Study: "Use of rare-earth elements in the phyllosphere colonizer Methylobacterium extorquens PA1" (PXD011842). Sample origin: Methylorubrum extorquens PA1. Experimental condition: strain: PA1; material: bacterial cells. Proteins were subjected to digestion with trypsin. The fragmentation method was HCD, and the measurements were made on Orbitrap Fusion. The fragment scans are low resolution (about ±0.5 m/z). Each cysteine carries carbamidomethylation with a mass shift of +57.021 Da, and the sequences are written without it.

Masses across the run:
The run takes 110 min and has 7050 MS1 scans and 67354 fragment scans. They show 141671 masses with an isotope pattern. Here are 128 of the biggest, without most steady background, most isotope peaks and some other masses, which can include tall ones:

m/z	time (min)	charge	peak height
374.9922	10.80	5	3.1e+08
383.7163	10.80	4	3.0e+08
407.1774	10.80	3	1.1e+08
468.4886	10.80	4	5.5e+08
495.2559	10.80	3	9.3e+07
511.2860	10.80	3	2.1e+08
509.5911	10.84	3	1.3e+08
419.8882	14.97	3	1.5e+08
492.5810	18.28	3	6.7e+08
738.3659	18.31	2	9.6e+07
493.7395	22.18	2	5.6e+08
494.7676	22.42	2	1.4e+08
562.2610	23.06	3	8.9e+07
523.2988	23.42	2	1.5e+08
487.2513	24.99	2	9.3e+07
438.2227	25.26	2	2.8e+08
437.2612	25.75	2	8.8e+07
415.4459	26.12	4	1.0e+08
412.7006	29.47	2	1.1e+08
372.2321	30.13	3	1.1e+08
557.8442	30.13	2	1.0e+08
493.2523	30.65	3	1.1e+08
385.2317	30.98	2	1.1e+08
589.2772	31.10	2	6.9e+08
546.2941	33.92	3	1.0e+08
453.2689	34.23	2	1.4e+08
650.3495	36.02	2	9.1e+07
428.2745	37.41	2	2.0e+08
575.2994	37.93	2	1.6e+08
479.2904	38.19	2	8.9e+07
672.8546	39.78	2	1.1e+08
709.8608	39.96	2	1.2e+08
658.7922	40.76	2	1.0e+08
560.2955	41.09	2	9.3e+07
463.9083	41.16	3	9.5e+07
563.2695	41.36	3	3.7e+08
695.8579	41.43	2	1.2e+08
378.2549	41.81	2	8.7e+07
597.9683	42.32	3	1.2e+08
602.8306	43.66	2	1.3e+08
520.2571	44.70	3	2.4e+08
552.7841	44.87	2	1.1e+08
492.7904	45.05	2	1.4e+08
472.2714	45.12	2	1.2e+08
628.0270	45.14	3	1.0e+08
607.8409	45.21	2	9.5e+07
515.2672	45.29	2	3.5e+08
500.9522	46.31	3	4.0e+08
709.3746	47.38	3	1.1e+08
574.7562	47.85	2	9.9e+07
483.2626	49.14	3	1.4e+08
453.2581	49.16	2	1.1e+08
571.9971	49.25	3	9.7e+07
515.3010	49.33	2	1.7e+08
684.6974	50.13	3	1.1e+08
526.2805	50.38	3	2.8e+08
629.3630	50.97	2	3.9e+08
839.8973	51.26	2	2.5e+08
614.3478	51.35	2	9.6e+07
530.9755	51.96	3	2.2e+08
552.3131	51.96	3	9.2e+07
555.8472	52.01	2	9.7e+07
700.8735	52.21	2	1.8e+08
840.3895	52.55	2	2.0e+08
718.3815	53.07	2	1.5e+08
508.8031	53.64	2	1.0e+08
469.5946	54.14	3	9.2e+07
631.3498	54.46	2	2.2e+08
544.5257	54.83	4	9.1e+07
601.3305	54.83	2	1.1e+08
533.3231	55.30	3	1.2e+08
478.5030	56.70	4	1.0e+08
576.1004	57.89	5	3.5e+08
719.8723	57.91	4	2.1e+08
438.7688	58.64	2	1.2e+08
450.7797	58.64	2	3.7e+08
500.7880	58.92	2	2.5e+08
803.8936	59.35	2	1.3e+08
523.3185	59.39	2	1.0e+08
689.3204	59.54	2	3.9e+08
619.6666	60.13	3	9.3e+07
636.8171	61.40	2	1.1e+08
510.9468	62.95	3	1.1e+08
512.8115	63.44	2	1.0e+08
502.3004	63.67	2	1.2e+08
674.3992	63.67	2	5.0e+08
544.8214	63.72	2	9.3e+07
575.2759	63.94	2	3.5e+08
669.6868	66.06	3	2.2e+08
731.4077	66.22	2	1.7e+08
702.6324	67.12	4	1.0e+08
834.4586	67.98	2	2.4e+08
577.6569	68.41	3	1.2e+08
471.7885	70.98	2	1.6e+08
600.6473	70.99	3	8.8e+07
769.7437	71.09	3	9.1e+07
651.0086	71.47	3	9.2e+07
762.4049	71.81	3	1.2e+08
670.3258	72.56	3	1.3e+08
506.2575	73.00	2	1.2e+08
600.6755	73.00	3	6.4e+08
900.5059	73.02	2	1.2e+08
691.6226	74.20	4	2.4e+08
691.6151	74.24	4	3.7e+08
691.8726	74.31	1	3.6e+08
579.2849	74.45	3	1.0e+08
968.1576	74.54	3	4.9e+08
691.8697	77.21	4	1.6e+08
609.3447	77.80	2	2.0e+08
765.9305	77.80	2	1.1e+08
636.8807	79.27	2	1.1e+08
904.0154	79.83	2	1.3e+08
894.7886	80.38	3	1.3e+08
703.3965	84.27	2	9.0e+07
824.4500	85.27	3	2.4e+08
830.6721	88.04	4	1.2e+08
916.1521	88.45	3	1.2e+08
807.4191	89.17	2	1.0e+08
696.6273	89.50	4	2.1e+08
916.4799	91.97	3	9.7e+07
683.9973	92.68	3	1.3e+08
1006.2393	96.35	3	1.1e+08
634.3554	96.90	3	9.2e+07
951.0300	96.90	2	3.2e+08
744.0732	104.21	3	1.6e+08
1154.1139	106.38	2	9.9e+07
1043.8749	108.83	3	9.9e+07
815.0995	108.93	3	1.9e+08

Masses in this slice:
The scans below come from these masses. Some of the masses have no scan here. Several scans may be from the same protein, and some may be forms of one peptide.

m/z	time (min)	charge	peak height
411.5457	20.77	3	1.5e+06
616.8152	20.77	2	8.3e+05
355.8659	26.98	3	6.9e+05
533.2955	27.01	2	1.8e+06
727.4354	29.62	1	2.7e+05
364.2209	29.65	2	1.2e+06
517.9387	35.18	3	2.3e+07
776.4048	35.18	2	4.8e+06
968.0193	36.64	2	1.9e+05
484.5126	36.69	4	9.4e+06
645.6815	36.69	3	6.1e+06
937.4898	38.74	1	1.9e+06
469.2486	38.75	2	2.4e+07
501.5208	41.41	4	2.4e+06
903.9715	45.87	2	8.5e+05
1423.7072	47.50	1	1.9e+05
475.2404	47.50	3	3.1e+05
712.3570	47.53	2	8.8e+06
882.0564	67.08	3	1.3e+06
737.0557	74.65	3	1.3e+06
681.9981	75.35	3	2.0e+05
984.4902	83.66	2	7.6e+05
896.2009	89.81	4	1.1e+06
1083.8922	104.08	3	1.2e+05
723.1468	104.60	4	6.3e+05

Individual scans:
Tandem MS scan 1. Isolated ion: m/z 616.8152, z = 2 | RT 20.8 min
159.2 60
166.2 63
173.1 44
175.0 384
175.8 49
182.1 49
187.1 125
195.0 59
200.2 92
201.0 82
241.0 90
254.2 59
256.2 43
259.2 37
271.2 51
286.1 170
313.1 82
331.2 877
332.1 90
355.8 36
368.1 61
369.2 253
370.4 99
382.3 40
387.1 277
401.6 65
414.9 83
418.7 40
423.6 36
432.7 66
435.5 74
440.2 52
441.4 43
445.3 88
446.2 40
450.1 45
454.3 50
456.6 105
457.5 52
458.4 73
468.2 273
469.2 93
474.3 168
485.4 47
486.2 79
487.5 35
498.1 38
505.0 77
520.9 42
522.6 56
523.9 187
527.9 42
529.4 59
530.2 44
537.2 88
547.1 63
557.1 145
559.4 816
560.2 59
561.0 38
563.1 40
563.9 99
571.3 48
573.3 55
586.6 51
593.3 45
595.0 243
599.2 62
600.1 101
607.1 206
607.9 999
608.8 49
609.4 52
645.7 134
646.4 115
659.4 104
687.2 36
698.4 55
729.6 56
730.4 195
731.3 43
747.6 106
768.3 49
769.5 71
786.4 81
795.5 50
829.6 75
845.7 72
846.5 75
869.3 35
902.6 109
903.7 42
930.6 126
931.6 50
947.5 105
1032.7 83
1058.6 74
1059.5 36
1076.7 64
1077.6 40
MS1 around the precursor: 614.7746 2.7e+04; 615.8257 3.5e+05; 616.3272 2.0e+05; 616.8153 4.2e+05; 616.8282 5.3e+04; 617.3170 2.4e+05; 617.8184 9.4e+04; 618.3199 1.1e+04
Likeliest peptide: DAVTVAETDRR - 99%
Source protein: Methyltransferase type 11 (BK022_08020, A0A1S1P267, Methylorubrum extorquens)
Interpreted peaks: 607.9 (p-H2O++), 331.2 (y2+), 559.4 (y10++), 175.0 (y1+), 387.1 (b4+), 468.2 (b5-H2O+), 369.2 (b4-H2O+), 730.4 (y6-NH3+), 523.9 (y9++), 286.1 (b3+), 474.3 (y8++), 187.1 (b2+), 902.6 (b9+), 947.5 (y8+), 469.2 (b5-H2O+ iso1), 313.1 (y2-H2O+), 486.2 (b5+), 846.5 (y7+), 547.1 (y4+), 159.2 (a2+), 731.3 (y6-NH3+ iso1), 903.7 (b9+ iso1)

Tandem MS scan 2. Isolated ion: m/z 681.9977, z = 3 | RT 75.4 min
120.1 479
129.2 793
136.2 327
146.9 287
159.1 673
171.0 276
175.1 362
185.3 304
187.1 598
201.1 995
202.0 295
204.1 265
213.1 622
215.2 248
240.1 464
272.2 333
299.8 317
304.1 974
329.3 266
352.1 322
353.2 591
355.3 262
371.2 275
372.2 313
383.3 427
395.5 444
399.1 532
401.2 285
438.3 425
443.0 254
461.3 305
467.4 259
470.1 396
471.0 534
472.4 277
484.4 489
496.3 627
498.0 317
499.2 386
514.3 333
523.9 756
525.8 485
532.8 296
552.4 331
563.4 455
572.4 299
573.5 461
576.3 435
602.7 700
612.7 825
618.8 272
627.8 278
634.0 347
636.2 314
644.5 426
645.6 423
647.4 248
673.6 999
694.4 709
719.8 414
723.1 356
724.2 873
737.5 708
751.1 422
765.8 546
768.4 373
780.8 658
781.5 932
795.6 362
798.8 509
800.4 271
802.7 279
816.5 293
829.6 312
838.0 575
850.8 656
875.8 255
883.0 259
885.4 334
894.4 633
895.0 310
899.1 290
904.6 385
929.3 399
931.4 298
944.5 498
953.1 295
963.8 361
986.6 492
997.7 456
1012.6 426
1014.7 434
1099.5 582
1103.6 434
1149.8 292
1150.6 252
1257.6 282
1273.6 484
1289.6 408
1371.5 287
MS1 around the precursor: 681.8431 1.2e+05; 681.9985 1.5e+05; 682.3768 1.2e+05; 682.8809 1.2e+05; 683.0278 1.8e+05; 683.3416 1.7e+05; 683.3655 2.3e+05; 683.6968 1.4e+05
Likeliest peptide: EQLLDGVWGHDVYIDER - 95%
Source protein: Phosphate regulon transcriptional regulatory protein PhoB (BK022_04650, A0A1S1P3K3, Methylorubrum extorquens)
Interpreted peaks: 304.1 (y2+), 523.9 (y8++), 159.1 (immonium W), 780.8 (y13++), 894.4 (y15++), 484.4 (b4+), 1103.6 (y9+), 1289.6 (y10+), 175.1 (y1+), 552.4 (y9++), 136.2 (immonium Y), 401.2 (y3-H2O+), 371.2 (b3+), 467.4 (b4-NH3+)

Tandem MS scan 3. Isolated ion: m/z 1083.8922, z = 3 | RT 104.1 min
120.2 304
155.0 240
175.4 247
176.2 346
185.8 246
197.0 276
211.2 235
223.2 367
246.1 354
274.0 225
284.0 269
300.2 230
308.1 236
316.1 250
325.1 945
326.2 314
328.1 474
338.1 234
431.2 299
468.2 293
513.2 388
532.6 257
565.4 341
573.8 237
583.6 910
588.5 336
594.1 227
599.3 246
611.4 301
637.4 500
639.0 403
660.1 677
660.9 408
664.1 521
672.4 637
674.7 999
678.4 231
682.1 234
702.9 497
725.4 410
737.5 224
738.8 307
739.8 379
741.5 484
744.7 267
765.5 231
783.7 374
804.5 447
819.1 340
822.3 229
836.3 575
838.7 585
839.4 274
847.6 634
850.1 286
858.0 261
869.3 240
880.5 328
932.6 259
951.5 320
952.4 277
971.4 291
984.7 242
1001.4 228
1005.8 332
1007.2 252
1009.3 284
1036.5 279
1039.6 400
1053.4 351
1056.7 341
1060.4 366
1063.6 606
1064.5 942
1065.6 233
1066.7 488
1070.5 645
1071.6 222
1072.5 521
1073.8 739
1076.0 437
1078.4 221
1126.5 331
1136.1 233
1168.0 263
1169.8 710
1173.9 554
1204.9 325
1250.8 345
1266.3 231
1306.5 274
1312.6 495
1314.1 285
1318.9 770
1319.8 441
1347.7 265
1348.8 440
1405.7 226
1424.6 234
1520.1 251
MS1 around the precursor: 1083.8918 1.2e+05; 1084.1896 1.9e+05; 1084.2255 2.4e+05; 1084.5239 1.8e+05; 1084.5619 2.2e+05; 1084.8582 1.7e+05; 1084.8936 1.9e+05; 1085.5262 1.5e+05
Likeliest peptide: AIDYAAEHLSLYQLTIEPGTPFFGLAQAGR - 90%
Source protein: Heme chaperone HemW (TK0001_6054, A0A2N9AZ72, Methylorubrum extorquens)
Interpreted peaks: 674.7 (b12++), 1318.9 (y13+), 660.1 (y13++), 672.4 (y7+), 1063.6 (y10+), 1319.8 (y13+ iso1), 1060.4 (y29+++), 120.2 (immonium F), 431.2 (y4+), 1347.7 (b12+), 532.6 (y10++), 175.4 (y1+), 308.1 (y6++), 300.2 (b3+)

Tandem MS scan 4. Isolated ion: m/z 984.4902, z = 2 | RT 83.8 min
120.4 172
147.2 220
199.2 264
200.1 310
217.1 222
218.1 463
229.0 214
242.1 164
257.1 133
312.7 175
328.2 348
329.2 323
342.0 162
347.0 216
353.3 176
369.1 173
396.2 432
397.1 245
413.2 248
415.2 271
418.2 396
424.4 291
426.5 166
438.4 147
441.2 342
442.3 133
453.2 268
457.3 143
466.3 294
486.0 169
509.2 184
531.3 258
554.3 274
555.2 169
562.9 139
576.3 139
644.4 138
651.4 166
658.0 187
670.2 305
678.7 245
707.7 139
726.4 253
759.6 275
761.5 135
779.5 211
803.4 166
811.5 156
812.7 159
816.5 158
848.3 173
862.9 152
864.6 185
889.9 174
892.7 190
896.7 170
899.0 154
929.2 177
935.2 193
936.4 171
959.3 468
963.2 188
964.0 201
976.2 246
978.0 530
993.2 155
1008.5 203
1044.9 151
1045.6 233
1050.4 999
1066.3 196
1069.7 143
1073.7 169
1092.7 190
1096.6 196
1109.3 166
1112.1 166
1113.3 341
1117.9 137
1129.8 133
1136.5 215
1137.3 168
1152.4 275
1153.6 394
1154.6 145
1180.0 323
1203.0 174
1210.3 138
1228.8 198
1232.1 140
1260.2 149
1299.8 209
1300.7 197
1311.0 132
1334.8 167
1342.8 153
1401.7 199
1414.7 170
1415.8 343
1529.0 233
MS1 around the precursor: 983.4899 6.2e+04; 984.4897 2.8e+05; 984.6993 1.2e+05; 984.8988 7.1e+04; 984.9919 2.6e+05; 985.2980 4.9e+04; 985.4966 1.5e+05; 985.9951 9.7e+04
Likeliest peptide: AGAQLLDFGSGSGEFLAEAK - 99%
Source protein: Methyltransferase type 11 (BK022_08020, A0A1S1P267, Methylorubrum extorquens)
Interpreted peaks: 218.1 (y2+), 418.2 (y4+), 328.2 (b4+), 441.2 (b5+), 200.1 (b3+), 1152.4 (y12+), 554.3 (b6+), 531.3 (y5+), 413.2 (a5+), 147.2 (y1+), 347.0 (y3+), 1008.5 (y10+), 1414.7 (y14+), 651.4 (b7-H2O+), 816.5 (b8+), 442.3 (b5+ iso1)

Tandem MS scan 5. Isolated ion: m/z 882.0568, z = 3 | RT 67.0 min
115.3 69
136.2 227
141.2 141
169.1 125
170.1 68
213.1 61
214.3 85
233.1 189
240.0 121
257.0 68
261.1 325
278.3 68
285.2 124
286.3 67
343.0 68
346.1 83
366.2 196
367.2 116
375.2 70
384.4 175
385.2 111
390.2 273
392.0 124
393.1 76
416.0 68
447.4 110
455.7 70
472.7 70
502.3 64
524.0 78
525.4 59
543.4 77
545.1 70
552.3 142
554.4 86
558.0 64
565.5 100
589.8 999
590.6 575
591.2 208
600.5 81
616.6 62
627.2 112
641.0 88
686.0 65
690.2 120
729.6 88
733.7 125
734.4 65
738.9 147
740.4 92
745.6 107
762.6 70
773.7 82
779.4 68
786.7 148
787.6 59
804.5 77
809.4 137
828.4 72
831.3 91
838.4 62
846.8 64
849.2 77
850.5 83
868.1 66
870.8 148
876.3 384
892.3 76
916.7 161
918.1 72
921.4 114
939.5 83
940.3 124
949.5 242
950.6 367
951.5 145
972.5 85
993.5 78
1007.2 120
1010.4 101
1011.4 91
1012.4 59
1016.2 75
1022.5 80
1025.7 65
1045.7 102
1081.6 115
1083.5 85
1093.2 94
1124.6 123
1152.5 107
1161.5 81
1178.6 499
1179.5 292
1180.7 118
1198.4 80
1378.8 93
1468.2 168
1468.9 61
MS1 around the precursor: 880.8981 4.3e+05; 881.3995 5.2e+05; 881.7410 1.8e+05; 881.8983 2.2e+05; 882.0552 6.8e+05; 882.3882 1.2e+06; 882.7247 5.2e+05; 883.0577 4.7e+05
Likeliest peptide: HFVPFTGYPYEGAPAACNLCGCR - 99%
Source protein: Methyltransferase type 11 (BK022_08020, A0A1S1P267, Methylorubrum extorquens)
Interpreted peaks: 589.8 (y10++), 1178.6 (y10+), 876.3 (p-H2O+++), 1179.5 (y10+ iso1), 136.2 (immonium Y), 384.4 (b3+), 786.7 (b7+), 552.3 (y4+), 285.2 (b2+), 1081.6 (y9+), 1010.4 (y8+), 729.6 (b6+), 939.5 (y7+), 773.7 (b14-H2O++), 1161.5 (y10-NH3+), 600.5 (a5+), 993.5 (y8-NH3+), 524.0 (b9++), 375.2 (y3-NH3+), 779.4 (y6+), 787.6 (b7+ iso1)

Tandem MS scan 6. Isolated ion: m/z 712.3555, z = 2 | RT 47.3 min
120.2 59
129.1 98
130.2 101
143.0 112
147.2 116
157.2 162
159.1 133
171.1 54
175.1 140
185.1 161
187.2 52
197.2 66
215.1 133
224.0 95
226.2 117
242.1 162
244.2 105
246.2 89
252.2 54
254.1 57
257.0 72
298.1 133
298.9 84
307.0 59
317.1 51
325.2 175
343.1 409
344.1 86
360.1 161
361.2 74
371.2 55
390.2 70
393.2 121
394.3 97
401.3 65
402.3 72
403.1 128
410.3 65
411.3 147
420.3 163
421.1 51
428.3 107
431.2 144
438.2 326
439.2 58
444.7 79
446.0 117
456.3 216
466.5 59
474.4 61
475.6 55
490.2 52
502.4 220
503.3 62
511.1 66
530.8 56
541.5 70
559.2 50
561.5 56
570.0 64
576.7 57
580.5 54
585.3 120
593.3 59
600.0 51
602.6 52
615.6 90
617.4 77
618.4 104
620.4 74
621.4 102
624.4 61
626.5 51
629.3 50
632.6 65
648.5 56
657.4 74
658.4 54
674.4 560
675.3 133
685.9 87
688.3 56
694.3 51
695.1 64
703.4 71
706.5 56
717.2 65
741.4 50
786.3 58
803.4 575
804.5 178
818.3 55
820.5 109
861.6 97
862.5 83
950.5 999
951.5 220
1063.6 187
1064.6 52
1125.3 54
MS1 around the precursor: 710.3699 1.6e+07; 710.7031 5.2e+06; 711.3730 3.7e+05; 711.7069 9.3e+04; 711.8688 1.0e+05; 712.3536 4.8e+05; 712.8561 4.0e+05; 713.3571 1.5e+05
Likeliest peptide: GTTTLFEGDAANVK - 99%
Source protein: Large ribosomal subunit protein bL35 (rpmI, A9W370, Methylorubrum extorquens)
Interpreted peaks: 950.5 (y9+), 803.4 (y8+), 674.4 (y7+), 951.5 (y9+ iso1), 502.4 (y5+), 456.3 (b5-H2O+), 1063.6 (y10+), 804.5 (y8+ iso1), 242.1 (b3-H2O+), 360.1 (y3+), 431.2 (y4+), 675.3 (y7+ iso1), 159.1 (b2+), 147.2 (y1+), 621.4 (b6+), 130.2 (y1-NH3+), 129.1 (y1-H2O+), 246.2 (y2+), 617.4 (y6+), 657.4 (y7-NH3+), 361.2 (b4+), 703.4 (p-H2O++), 503.3 (y5+ iso1), 474.4 (b5+), 593.3 (a6+), 120.2 (immonium F), 786.3 (y8-NH3+)

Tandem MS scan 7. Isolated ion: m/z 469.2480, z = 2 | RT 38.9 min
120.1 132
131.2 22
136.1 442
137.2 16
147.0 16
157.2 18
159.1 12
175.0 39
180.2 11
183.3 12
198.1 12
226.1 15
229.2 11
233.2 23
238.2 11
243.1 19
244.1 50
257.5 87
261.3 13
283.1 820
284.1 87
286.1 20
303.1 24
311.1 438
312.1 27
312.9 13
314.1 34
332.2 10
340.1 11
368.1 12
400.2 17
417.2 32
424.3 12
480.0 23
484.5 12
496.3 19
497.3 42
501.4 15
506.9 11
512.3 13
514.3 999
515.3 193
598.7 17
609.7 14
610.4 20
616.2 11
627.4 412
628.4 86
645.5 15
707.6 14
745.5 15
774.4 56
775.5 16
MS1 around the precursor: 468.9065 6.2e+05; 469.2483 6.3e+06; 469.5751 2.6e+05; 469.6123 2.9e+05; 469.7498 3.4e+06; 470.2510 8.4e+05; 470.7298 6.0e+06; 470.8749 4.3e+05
Likeliest peptide: YFLPNQR - 99%
Source protein: Large ribosomal subunit protein bL35 (rpmI, A9W370, Methylorubrum extorquens)
Interpreted peaks: 514.3 (y4+), 283.1 (a2+), 311.1 (b2+), 627.4 (y5+), 515.3 (y4+ iso1), 120.1 (immonium F), 257.5 (y4++), 628.4 (y5+ iso1), 774.4 (y6+), 497.3 (y4-NH3+), 175.0 (y1+), 314.1 (y5++), 417.2 (y3+), 303.1 (y2+), 775.5 (y6+ iso1)

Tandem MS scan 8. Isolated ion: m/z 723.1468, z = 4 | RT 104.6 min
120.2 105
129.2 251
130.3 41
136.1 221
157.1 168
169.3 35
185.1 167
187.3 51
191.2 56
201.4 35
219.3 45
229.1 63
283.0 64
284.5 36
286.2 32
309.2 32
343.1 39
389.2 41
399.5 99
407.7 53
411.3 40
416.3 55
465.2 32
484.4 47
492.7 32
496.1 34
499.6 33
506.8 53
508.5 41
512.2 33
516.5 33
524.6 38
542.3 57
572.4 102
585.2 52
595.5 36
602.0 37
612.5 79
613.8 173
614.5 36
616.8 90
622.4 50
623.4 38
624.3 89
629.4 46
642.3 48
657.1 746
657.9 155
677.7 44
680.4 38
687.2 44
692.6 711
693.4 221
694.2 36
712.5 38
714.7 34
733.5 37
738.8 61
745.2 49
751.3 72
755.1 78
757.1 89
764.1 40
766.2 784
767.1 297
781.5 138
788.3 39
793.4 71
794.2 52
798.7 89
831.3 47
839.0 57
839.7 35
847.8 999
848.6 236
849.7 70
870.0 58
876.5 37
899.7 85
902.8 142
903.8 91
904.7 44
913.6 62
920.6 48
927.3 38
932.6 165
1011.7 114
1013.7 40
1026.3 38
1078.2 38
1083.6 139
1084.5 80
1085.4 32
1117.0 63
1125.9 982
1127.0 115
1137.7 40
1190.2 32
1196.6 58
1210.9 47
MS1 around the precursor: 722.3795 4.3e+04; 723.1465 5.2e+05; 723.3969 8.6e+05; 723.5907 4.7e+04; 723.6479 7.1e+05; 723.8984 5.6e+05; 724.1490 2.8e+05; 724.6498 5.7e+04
Likeliest peptide: LAVDLKPMSAGLYFASGAWIWPALRR - 99%
Source protein: Methyltransferase type 11 (BK022_08020, A0A1S1P267, Methylorubrum extorquens)
Interpreted peaks: 847.8 (y14++), 1125.9 (y20++), 766.2 (y13++), 657.1 (y11++), 692.6 (y12++), 136.1 (immonium Y), 157.1 (a2+ or y1-H2O+), 185.1 (b2+), 932.6 (y16++), 902.8 (y24+++), 1083.6 (b11+), 781.5 (y6-NH3+), 1011.7 (y18++), 120.2 (immonium F), 757.1 (y13-H2O++), 798.7 (y6+), 1084.5 (b11+ iso1), 612.5 (y5+), 1196.6 (b12+), 680.4 (b13++)

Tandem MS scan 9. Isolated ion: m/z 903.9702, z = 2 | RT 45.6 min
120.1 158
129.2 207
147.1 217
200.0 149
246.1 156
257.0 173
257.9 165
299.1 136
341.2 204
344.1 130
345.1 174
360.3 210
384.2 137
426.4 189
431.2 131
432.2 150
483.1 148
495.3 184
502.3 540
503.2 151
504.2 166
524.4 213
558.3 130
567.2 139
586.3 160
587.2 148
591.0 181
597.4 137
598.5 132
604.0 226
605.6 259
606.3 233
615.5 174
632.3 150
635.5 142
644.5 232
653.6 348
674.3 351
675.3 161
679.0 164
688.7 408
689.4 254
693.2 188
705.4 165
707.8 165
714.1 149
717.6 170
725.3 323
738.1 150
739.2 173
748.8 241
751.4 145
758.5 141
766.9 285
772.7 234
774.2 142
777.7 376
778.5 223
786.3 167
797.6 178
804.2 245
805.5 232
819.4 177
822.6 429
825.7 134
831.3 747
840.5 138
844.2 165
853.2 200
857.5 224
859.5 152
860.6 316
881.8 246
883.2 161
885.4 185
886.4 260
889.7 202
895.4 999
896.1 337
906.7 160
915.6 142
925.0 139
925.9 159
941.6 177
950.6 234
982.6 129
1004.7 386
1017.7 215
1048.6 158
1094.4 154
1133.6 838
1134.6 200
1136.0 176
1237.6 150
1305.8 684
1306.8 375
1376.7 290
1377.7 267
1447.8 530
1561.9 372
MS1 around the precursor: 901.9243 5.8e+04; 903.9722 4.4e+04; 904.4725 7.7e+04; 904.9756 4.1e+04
Compared with scan 6, this peptide measures about 383.23 Da heavier. The peaks in common include that scan's y1+, y2+, y3+, y4+, y5+, y7+ and y9+. Shifted by that mass: that scan's b5+ to 857.5 (b8+ here), b6+ to 1004.7 (b9+ here).
Likeliest peptide: NLRGTTTLFEGDAANVK - 99%
Source protein: Large ribosomal subunit protein bL35 (rpmI, A9W370, Methylorubrum extorquens)
Interpreted peaks: 895.4 (p-H2O++), 1133.6 (b10+), 831.3 (b16++), 1305.8 (b12+), 502.3 (y5+), 1447.8 (b14+), 1004.7 (b9+), 1306.8 (b12+ iso1), 1561.9 (b15+), 674.3 (y7+), 653.6 (b12++), 1376.7 (b13+), 1377.7 (b13+ iso1), 950.6 (y9+), 857.5 (b8+), 147.1 (y1+), 360.3 (y3+), 129.2 (y1-H2O+), 1134.6 (b10+ iso1), 615.5 (a6+), 675.3 (y7+ iso1), 120.1 (immonium F), 246.1 (y2+), 503.2 (y5+ iso1), 840.5 (b8-NH3+), 384.2 (b3+), 431.2 (y4+)

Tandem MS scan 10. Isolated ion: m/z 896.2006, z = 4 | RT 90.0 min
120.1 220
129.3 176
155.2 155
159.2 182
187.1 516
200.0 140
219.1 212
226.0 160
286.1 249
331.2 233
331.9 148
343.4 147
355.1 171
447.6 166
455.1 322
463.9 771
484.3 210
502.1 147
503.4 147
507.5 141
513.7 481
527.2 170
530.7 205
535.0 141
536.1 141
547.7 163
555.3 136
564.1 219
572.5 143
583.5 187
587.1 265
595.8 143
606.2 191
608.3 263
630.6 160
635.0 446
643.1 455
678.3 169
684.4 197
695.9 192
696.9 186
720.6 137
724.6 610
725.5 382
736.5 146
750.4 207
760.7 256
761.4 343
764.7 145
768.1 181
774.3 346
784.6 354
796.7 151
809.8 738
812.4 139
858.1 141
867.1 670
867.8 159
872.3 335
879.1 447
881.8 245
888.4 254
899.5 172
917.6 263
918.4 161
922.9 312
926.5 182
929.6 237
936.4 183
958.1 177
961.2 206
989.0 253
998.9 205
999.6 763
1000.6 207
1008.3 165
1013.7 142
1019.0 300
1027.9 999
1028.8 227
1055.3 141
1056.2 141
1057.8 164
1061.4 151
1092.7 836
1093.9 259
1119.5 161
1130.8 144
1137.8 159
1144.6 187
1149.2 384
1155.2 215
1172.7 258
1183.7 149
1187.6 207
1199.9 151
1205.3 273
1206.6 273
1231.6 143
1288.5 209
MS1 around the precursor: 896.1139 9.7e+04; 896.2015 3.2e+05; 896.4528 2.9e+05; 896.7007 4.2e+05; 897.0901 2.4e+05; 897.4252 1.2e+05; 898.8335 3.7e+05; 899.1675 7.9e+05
Likeliest peptide: TIKDNPQEVFLIEGYTDAVGSDIDN[+0.9840]LSLSDRR - 70%; TIKDNPQEVFLIEGYTDAVGSDIDNLSLSDRR selected as M+1 - 15%
Source protein: OmpA-like domain-containing protein (TK0001_0452, A0A2N9AI71, Methylorubrum extorquens)
Interpreted peaks for the first candidate: 1027.9 (y19++), 1092.7 (y20++), 463.9 (b8++), 999.6 (y18++), 809.8 (y15++), 187.1 (a2+), 513.7 (b9++), 1149.2 (y21++), 587.1 (b10++), 1172.7 (b10+), 331.2 (y2+), 120.1 (immonium F), 926.5 (b8+), 343.4 (b3+), 764.7 (b13++), 555.3 (b5-NH3+)

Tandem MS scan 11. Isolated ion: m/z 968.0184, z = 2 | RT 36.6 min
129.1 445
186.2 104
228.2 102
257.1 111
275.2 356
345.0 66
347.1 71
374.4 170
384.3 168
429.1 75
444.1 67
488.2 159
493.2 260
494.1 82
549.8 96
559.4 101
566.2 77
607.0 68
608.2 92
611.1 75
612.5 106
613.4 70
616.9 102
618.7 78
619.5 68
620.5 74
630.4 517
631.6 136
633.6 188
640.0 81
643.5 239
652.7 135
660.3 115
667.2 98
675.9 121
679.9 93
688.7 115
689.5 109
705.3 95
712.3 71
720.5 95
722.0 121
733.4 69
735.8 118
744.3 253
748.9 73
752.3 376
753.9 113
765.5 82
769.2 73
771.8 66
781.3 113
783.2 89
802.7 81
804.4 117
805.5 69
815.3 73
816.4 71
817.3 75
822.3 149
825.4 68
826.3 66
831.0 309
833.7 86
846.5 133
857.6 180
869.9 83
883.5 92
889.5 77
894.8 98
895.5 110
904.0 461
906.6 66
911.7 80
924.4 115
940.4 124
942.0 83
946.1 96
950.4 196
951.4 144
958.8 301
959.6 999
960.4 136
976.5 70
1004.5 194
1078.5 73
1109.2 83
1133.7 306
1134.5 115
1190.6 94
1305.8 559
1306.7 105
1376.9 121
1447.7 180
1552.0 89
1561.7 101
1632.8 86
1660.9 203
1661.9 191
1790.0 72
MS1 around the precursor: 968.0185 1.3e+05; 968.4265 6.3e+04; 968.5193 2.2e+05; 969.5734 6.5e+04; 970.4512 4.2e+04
Compared with scan 9, the neutral mass is about 128.10 Da heavier. Shared peaks include scan 9's b3+, b8+, b9+, b10+, b12+, b14+, b15+ and b16++. Moved by the same mass: scan 9's y1+ to 275.2 (y2+ here), y2+ to 374.4 (y3+ here), y3+ to 488.2 (y4+ here), y4+ to 559.4 (y5+ here), y5+ to 630.4 (y6+ here).
Likeliest peptide: NLRGTTTLFEGDAANVKK - 99%
Source protein: Large ribosomal subunit protein bL35 (rpmI, A9W370, Methylorubrum extorquens)
Interpreted peaks: 1305.8 (b12+), 630.4 (y6+), 129.1 (y1-H2O+), 275.2 (y2+), 831.0 (b16++), 1133.7 (b10+), 958.8 (p-H2O++), 744.3 (b7+), 643.5 (b6+), 1660.9 (b16+), 1004.5 (b9+), 1661.9 (b16+ iso1), 1447.7 (b14+), 857.6 (b8+), 374.4 (y3+), 384.3 (b3+), 488.2 (y4+), 631.6 (y6+ iso1), 1376.9 (b13+ or y13-NH3+), 257.1 (y2-H2O+), 612.5 (y6-H2O+), 1306.7 (b12+ iso1), 228.2 (b2+), 559.4 (y5+), 1561.7 (b15+), 1190.6 (b11+), 1552.0 (y15+), 802.7 (y8+), 1078.5 (y10+), 976.5 (a9+)

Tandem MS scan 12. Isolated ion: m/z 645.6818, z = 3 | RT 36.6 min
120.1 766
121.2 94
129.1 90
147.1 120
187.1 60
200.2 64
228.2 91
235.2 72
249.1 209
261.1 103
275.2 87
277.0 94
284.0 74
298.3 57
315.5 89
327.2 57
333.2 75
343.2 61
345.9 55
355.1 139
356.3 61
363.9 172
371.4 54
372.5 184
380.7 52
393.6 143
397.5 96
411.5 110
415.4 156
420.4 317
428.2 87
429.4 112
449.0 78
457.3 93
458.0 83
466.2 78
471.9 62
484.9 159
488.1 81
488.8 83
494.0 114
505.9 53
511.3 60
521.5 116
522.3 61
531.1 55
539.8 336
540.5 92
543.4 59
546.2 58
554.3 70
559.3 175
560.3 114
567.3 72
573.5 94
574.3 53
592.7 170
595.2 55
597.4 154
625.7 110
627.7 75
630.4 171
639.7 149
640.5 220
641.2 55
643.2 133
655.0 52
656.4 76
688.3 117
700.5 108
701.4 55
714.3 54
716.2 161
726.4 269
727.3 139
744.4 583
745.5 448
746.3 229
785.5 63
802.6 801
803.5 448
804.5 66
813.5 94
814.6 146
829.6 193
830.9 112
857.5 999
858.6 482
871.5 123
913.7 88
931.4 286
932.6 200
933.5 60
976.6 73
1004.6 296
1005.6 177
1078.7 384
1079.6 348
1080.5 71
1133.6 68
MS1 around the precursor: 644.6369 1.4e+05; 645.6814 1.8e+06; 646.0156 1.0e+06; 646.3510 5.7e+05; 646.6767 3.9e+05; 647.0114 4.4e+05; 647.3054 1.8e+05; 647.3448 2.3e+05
Same neutral mass as scan 11, in a different charge state and at about the same time. The peaks in common include that scan's b8+, b9+, b10+, b16++, y2+, y6+, y8+ and y10+.
Likeliest peptide: NLRGTTTLFEGDAANVKK - 99%
Source protein: Large ribosomal subunit protein bL35 (rpmI, A9W370, Methylorubrum extorquens)
Interpreted peaks: 857.5 (b8+), 802.6 (y8+), 120.1 (immonium F), 744.4 (b7+), 858.6 (b8+ iso1), 803.5 (y8+ iso1), 745.5 (y7+), 1078.7 (y10+), 539.8 (y10++), 1004.6 (b9+), 931.4 (y9+), 726.4 (b7-H2O+), 746.3 (y7+ iso1), 932.6 (y9+ iso1), 1005.6 (b9+ iso1), 630.4 (y6+), 639.7 (p-H2O+++), 727.3 (b7-H2O+ iso1), 147.1 (y1+), 494.0 (b9-H2O++), 830.9 (b16++), 429.4 (b8++), 228.2 (b2+), 129.1 (y1-H2O+), 275.2 (y2+), 567.3 (b10++), 1133.6 (b10+), 200.2 (a2+), 785.5 (y8-NH3+)

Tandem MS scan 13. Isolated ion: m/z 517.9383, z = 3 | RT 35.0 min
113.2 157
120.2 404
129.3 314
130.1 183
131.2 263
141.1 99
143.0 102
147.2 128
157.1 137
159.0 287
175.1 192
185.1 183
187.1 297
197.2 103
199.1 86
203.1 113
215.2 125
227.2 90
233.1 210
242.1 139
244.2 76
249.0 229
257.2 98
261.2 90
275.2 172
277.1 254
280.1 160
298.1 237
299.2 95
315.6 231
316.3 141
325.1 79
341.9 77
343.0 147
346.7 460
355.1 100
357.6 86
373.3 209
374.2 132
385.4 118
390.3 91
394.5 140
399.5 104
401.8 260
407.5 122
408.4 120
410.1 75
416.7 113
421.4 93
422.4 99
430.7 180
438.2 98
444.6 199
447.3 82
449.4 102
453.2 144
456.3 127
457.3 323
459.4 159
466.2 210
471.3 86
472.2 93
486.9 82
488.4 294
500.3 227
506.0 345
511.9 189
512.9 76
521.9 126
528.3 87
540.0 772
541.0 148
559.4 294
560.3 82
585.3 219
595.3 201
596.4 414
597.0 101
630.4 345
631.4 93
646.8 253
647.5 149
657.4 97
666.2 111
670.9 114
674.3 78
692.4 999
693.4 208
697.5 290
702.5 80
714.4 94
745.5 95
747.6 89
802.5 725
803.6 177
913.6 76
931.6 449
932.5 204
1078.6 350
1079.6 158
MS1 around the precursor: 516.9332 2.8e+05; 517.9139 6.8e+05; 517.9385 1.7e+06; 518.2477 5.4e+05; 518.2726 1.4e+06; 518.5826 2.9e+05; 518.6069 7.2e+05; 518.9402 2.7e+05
Compared with scan 6, the neutral mass is about 128.10 Da heavier. Recurring here: scan 6's b2+ and y1+. Moved by the same mass: that scan's y3+ to 488.4 (y4+ here), y4+ to 559.4 (y5+ here), y5+ to 630.4 (y6+ here), y6+ to 745.5 (y7+ here), y7+ to 802.5 (y8+ here).
Likeliest peptide: GTTTLFEGDAANVKK - 99%
Source protein: Large ribosomal subunit protein bL35 (rpmI, A9W370, Methylorubrum extorquens)
Interpreted peaks: 540.0 (y10++), 802.5 (y8+), 931.6 (y9+), 596.4 (y11++), 120.2 (immonium F), 1078.6 (y10+), 630.4 (y6+), 457.3 (y9-H2O++ or b5-NH3+), 559.4 (y5+), 488.4 (y4+), 697.5 (y13++), 159.0 (b2+), 401.8 (y8++), 646.8 (y12++), 466.2 (y9++), 373.3 (y7++), 932.5 (y9+ iso1), 803.6 (y8+ iso1), 275.2 (y2+), 1079.6 (y10+ iso1), 242.1 (b3-H2O+), 147.2 (y1+), 141.1 (b2-H2O+), 257.2 (y2-H2O+), 745.5 (y7+), 631.4 (y6+ iso1), 471.3 (y4-NH3+), 560.3 (y5+ iso1), 913.6 (y9-H2O+)

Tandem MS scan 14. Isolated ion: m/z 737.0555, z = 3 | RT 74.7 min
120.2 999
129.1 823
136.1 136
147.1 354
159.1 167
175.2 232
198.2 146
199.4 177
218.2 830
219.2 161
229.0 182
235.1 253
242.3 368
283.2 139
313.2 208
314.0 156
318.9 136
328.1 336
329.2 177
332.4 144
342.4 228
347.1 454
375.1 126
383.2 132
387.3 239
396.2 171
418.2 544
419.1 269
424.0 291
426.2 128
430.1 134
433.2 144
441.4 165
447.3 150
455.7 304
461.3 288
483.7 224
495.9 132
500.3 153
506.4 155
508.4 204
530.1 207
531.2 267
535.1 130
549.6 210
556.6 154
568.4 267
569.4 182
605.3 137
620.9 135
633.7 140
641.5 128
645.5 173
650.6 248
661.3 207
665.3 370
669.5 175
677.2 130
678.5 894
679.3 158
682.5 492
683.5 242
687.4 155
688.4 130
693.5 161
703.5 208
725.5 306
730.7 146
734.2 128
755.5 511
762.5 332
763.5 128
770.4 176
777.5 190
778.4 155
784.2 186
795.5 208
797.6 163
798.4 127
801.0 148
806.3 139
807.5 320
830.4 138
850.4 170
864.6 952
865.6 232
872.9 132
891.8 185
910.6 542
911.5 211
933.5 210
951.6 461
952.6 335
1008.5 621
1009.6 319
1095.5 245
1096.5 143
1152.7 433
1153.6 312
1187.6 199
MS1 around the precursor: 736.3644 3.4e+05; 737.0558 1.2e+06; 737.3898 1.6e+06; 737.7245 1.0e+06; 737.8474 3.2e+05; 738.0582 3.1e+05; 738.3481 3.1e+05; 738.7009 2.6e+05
Against scan 4, this peptide measures about 241.18 Da heavier. Shared peaks include that scan's y1+, y2+, y3+, y4+, y5+, y10+ and y12+. Shifted by that mass: scan 4's b3+ to 441.4 (b5+ here), b5+ to 682.5 (b7+ here), b6+ to 795.5 (b8+ here).
Likeliest peptide: LKAGAQLLDFGSGSGEFLAEAK - 99%
Source protein: Methyltransferase type 11 (BK022_08020, A0A1S1P267, Methylorubrum extorquens)
Interpreted peaks: 120.2 (immonium F), 864.6 (y8+), 678.5 (y6+), 218.2 (y2+), 129.1 (y1-H2O+), 1008.5 (y10+), 418.2 (y4+), 910.6 (b9+), 682.5 (b7+), 951.6 (y9+), 347.1 (y3+), 1152.7 (y12+), 242.3 (b2+), 147.1 (y1+), 952.6 (y9+ iso1), 807.5 (y7+), 1009.6 (y10+ iso1), 1153.6 (y12+ iso1), 455.7 (b9++), 531.2 (y5+), 650.6 (y13++), 1095.5 (y11+), 683.5 (b7+ iso1), 865.6 (y8+ iso1), 911.5 (b9+ iso1), 933.5 (y9-H2O+), 313.2 (b3+), 795.5 (b8+), 441.4 (b5+), 679.3 (y6+ iso1), 1096.5 (y11+ iso1)

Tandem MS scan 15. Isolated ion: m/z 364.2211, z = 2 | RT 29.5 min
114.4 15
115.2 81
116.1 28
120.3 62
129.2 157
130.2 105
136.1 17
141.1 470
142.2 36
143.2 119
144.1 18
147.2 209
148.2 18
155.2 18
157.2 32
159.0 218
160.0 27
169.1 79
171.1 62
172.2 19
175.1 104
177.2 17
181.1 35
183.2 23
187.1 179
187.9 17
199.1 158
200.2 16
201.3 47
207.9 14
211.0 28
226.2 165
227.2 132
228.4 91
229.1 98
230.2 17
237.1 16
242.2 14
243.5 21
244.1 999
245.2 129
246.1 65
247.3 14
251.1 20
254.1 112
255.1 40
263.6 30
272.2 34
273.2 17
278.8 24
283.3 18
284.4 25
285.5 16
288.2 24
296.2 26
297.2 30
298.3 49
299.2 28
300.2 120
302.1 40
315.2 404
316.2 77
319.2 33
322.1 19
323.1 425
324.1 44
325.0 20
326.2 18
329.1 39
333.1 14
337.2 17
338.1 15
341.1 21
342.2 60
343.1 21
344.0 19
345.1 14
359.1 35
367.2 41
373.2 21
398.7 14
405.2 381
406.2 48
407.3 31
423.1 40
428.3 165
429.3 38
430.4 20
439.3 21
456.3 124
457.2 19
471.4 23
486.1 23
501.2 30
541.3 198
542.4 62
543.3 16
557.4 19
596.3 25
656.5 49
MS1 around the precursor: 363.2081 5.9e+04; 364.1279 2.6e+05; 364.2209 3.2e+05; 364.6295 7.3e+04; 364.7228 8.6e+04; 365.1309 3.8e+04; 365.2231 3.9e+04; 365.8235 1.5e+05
Likeliest peptide: ADLLAPK - 99%
Source protein: Methyltransferase type 11 (BK022_08020, A0A1S1P267, Methylorubrum extorquens)
Interpreted peaks: 244.1 (y2+), 315.2 (y3+), 159.0 (a2+), 147.2 (y1+), 541.3 (y5+), 187.1 (b2+), 226.2 (y2-H2O+), 428.3 (y4+), 456.3 (a5+), 300.2 (b3+), 169.1 (b2-H2O+), 542.4 (y5+ iso1), 656.5 (y6+), 429.3 (y4+ iso1), 272.2 (a3+), 297.2 (y3-H2O+)

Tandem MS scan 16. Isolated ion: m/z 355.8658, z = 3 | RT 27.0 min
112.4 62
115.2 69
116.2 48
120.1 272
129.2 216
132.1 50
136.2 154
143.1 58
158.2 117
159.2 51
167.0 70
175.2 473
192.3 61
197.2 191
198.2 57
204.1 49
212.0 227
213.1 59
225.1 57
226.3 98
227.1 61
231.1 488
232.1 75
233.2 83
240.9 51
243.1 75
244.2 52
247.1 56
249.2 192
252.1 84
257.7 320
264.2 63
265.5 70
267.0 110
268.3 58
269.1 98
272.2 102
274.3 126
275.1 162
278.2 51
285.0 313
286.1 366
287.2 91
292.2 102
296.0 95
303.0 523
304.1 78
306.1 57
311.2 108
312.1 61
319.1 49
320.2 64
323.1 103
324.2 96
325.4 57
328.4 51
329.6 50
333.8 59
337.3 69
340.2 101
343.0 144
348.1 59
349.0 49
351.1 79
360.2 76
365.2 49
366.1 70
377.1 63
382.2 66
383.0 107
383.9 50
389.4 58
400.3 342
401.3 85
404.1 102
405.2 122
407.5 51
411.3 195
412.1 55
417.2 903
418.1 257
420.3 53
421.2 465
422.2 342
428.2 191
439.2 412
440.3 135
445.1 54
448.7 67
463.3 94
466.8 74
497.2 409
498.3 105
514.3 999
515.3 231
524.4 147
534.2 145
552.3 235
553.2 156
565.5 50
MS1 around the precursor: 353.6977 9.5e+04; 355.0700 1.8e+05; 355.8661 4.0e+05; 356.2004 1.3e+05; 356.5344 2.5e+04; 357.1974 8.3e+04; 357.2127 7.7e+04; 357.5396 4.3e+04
Compared with scan 7, this peptide measures about 128.09 Da heavier. Recurring here: that scan's y1+, y2+, y3+, y4+ and y4++. Shifted by that mass: scan 7's b2+ to 439.2 (b3+ here).
Likeliest peptide: KYFLPNQR - 99%
Source protein: Large ribosomal subunit protein bL35 (rpmI, A9W370, Methylorubrum extorquens)
Interpreted peaks: 514.3 (y4+), 417.2 (y3+), 303.0 (y2+), 175.2 (y1+), 421.2 (b3-H2O+), 439.2 (b3+), 257.7 (y4++), 120.1 (immonium F), 418.1 (y3+ iso1), 552.3 (b4+), 515.3 (y4+ iso1), 275.1 (b2-NH3+), 440.3 (b3+ iso1), 292.2 (b2+)

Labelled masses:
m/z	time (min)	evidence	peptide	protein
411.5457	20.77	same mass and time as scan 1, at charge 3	DAVTVAETDRR	Methyltransferase type 11 (A0A1S1P267)
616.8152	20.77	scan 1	DAVTVAETDRR	Methyltransferase type 11 (A0A1S1P267)
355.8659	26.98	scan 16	KYFLPNQR	rpmI
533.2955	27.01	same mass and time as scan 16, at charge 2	KYFLPNQR	rpmI
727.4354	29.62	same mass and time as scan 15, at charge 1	ADLLAPK	Methyltransferase type 11 (A0A1S1P267)
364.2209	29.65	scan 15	ADLLAPK	Methyltransferase type 11 (A0A1S1P267)
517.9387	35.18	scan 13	GTTTLFEGDAANVKK	rpmI
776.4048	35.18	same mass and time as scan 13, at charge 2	GTTTLFEGDAANVKK	rpmI
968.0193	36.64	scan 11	NLRGTTTLFEGDAANVKK	rpmI
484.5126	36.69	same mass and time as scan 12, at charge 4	NLRGTTTLFEGDAANVKK	rpmI
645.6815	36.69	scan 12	NLRGTTTLFEGDAANVKK	rpmI
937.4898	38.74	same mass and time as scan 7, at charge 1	YFLPNQR	rpmI
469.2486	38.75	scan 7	YFLPNQR	rpmI
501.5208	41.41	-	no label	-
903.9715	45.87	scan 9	NLRGTTTLFEGDAANVK	rpmI
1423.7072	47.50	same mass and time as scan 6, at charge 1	GTTTLFEGDAANVK	rpmI
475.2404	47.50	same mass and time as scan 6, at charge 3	GTTTLFEGDAANVK	rpmI
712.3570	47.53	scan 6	GTTTLFEGDAANVK	rpmI
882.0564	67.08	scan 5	HFVPFTGYPYEGAPAACNLCGCR	Methyltransferase type 11 (A0A1S1P267)
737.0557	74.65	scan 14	LKAGAQLLDFGSGSGEFLAEAK	Methyltransferase type 11 (A0A1S1P267)
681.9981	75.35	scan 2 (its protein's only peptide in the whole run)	EQLLDGVWGHDVYIDER	Phosphate regulon transcriptional regulatory protein PhoB (A0A1S1P3K3) (rests on one peptide)
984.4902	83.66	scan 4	AGAQLLDFGSGSGEFLAEAK	Methyltransferase type 11 (A0A1S1P267)
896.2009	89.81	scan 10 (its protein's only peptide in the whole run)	TIKDNPQEVFLIEGYTDAVGSDIDN[+0.9840]LSLSDRR (modification uncertain)	OmpA-like domain-containing protein (A0A2N9AI71) (rests on one peptide)
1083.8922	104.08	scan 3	AIDYAAEHLSLYQLTIEPGTPFFGLAQAGR	Heme chaperone HemW (A0A2N9AZ72)
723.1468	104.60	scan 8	LAVDLKPMSAGLYFASGAWIWPALRR	Methyltransferase type 11 (A0A1S1P267)

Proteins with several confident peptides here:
- Scans 1, 4, 5, 8, 14 and 15: 6 peptides of Methyltransferase type 11 (BK022_08020, A0A1S1P267, Methylorubrum extorquens). These scans cover residues 10-43, 105-133 and 281-306 of its 323 residues.
- Scans 6, 7, 9, 11, 12, 13 and 16: 6 peptides of Large ribosomal subunit protein bL35 (rpmI, A9W370, Methylorubrum extorquens). These scans cover residues 43-67 of its 67 residues.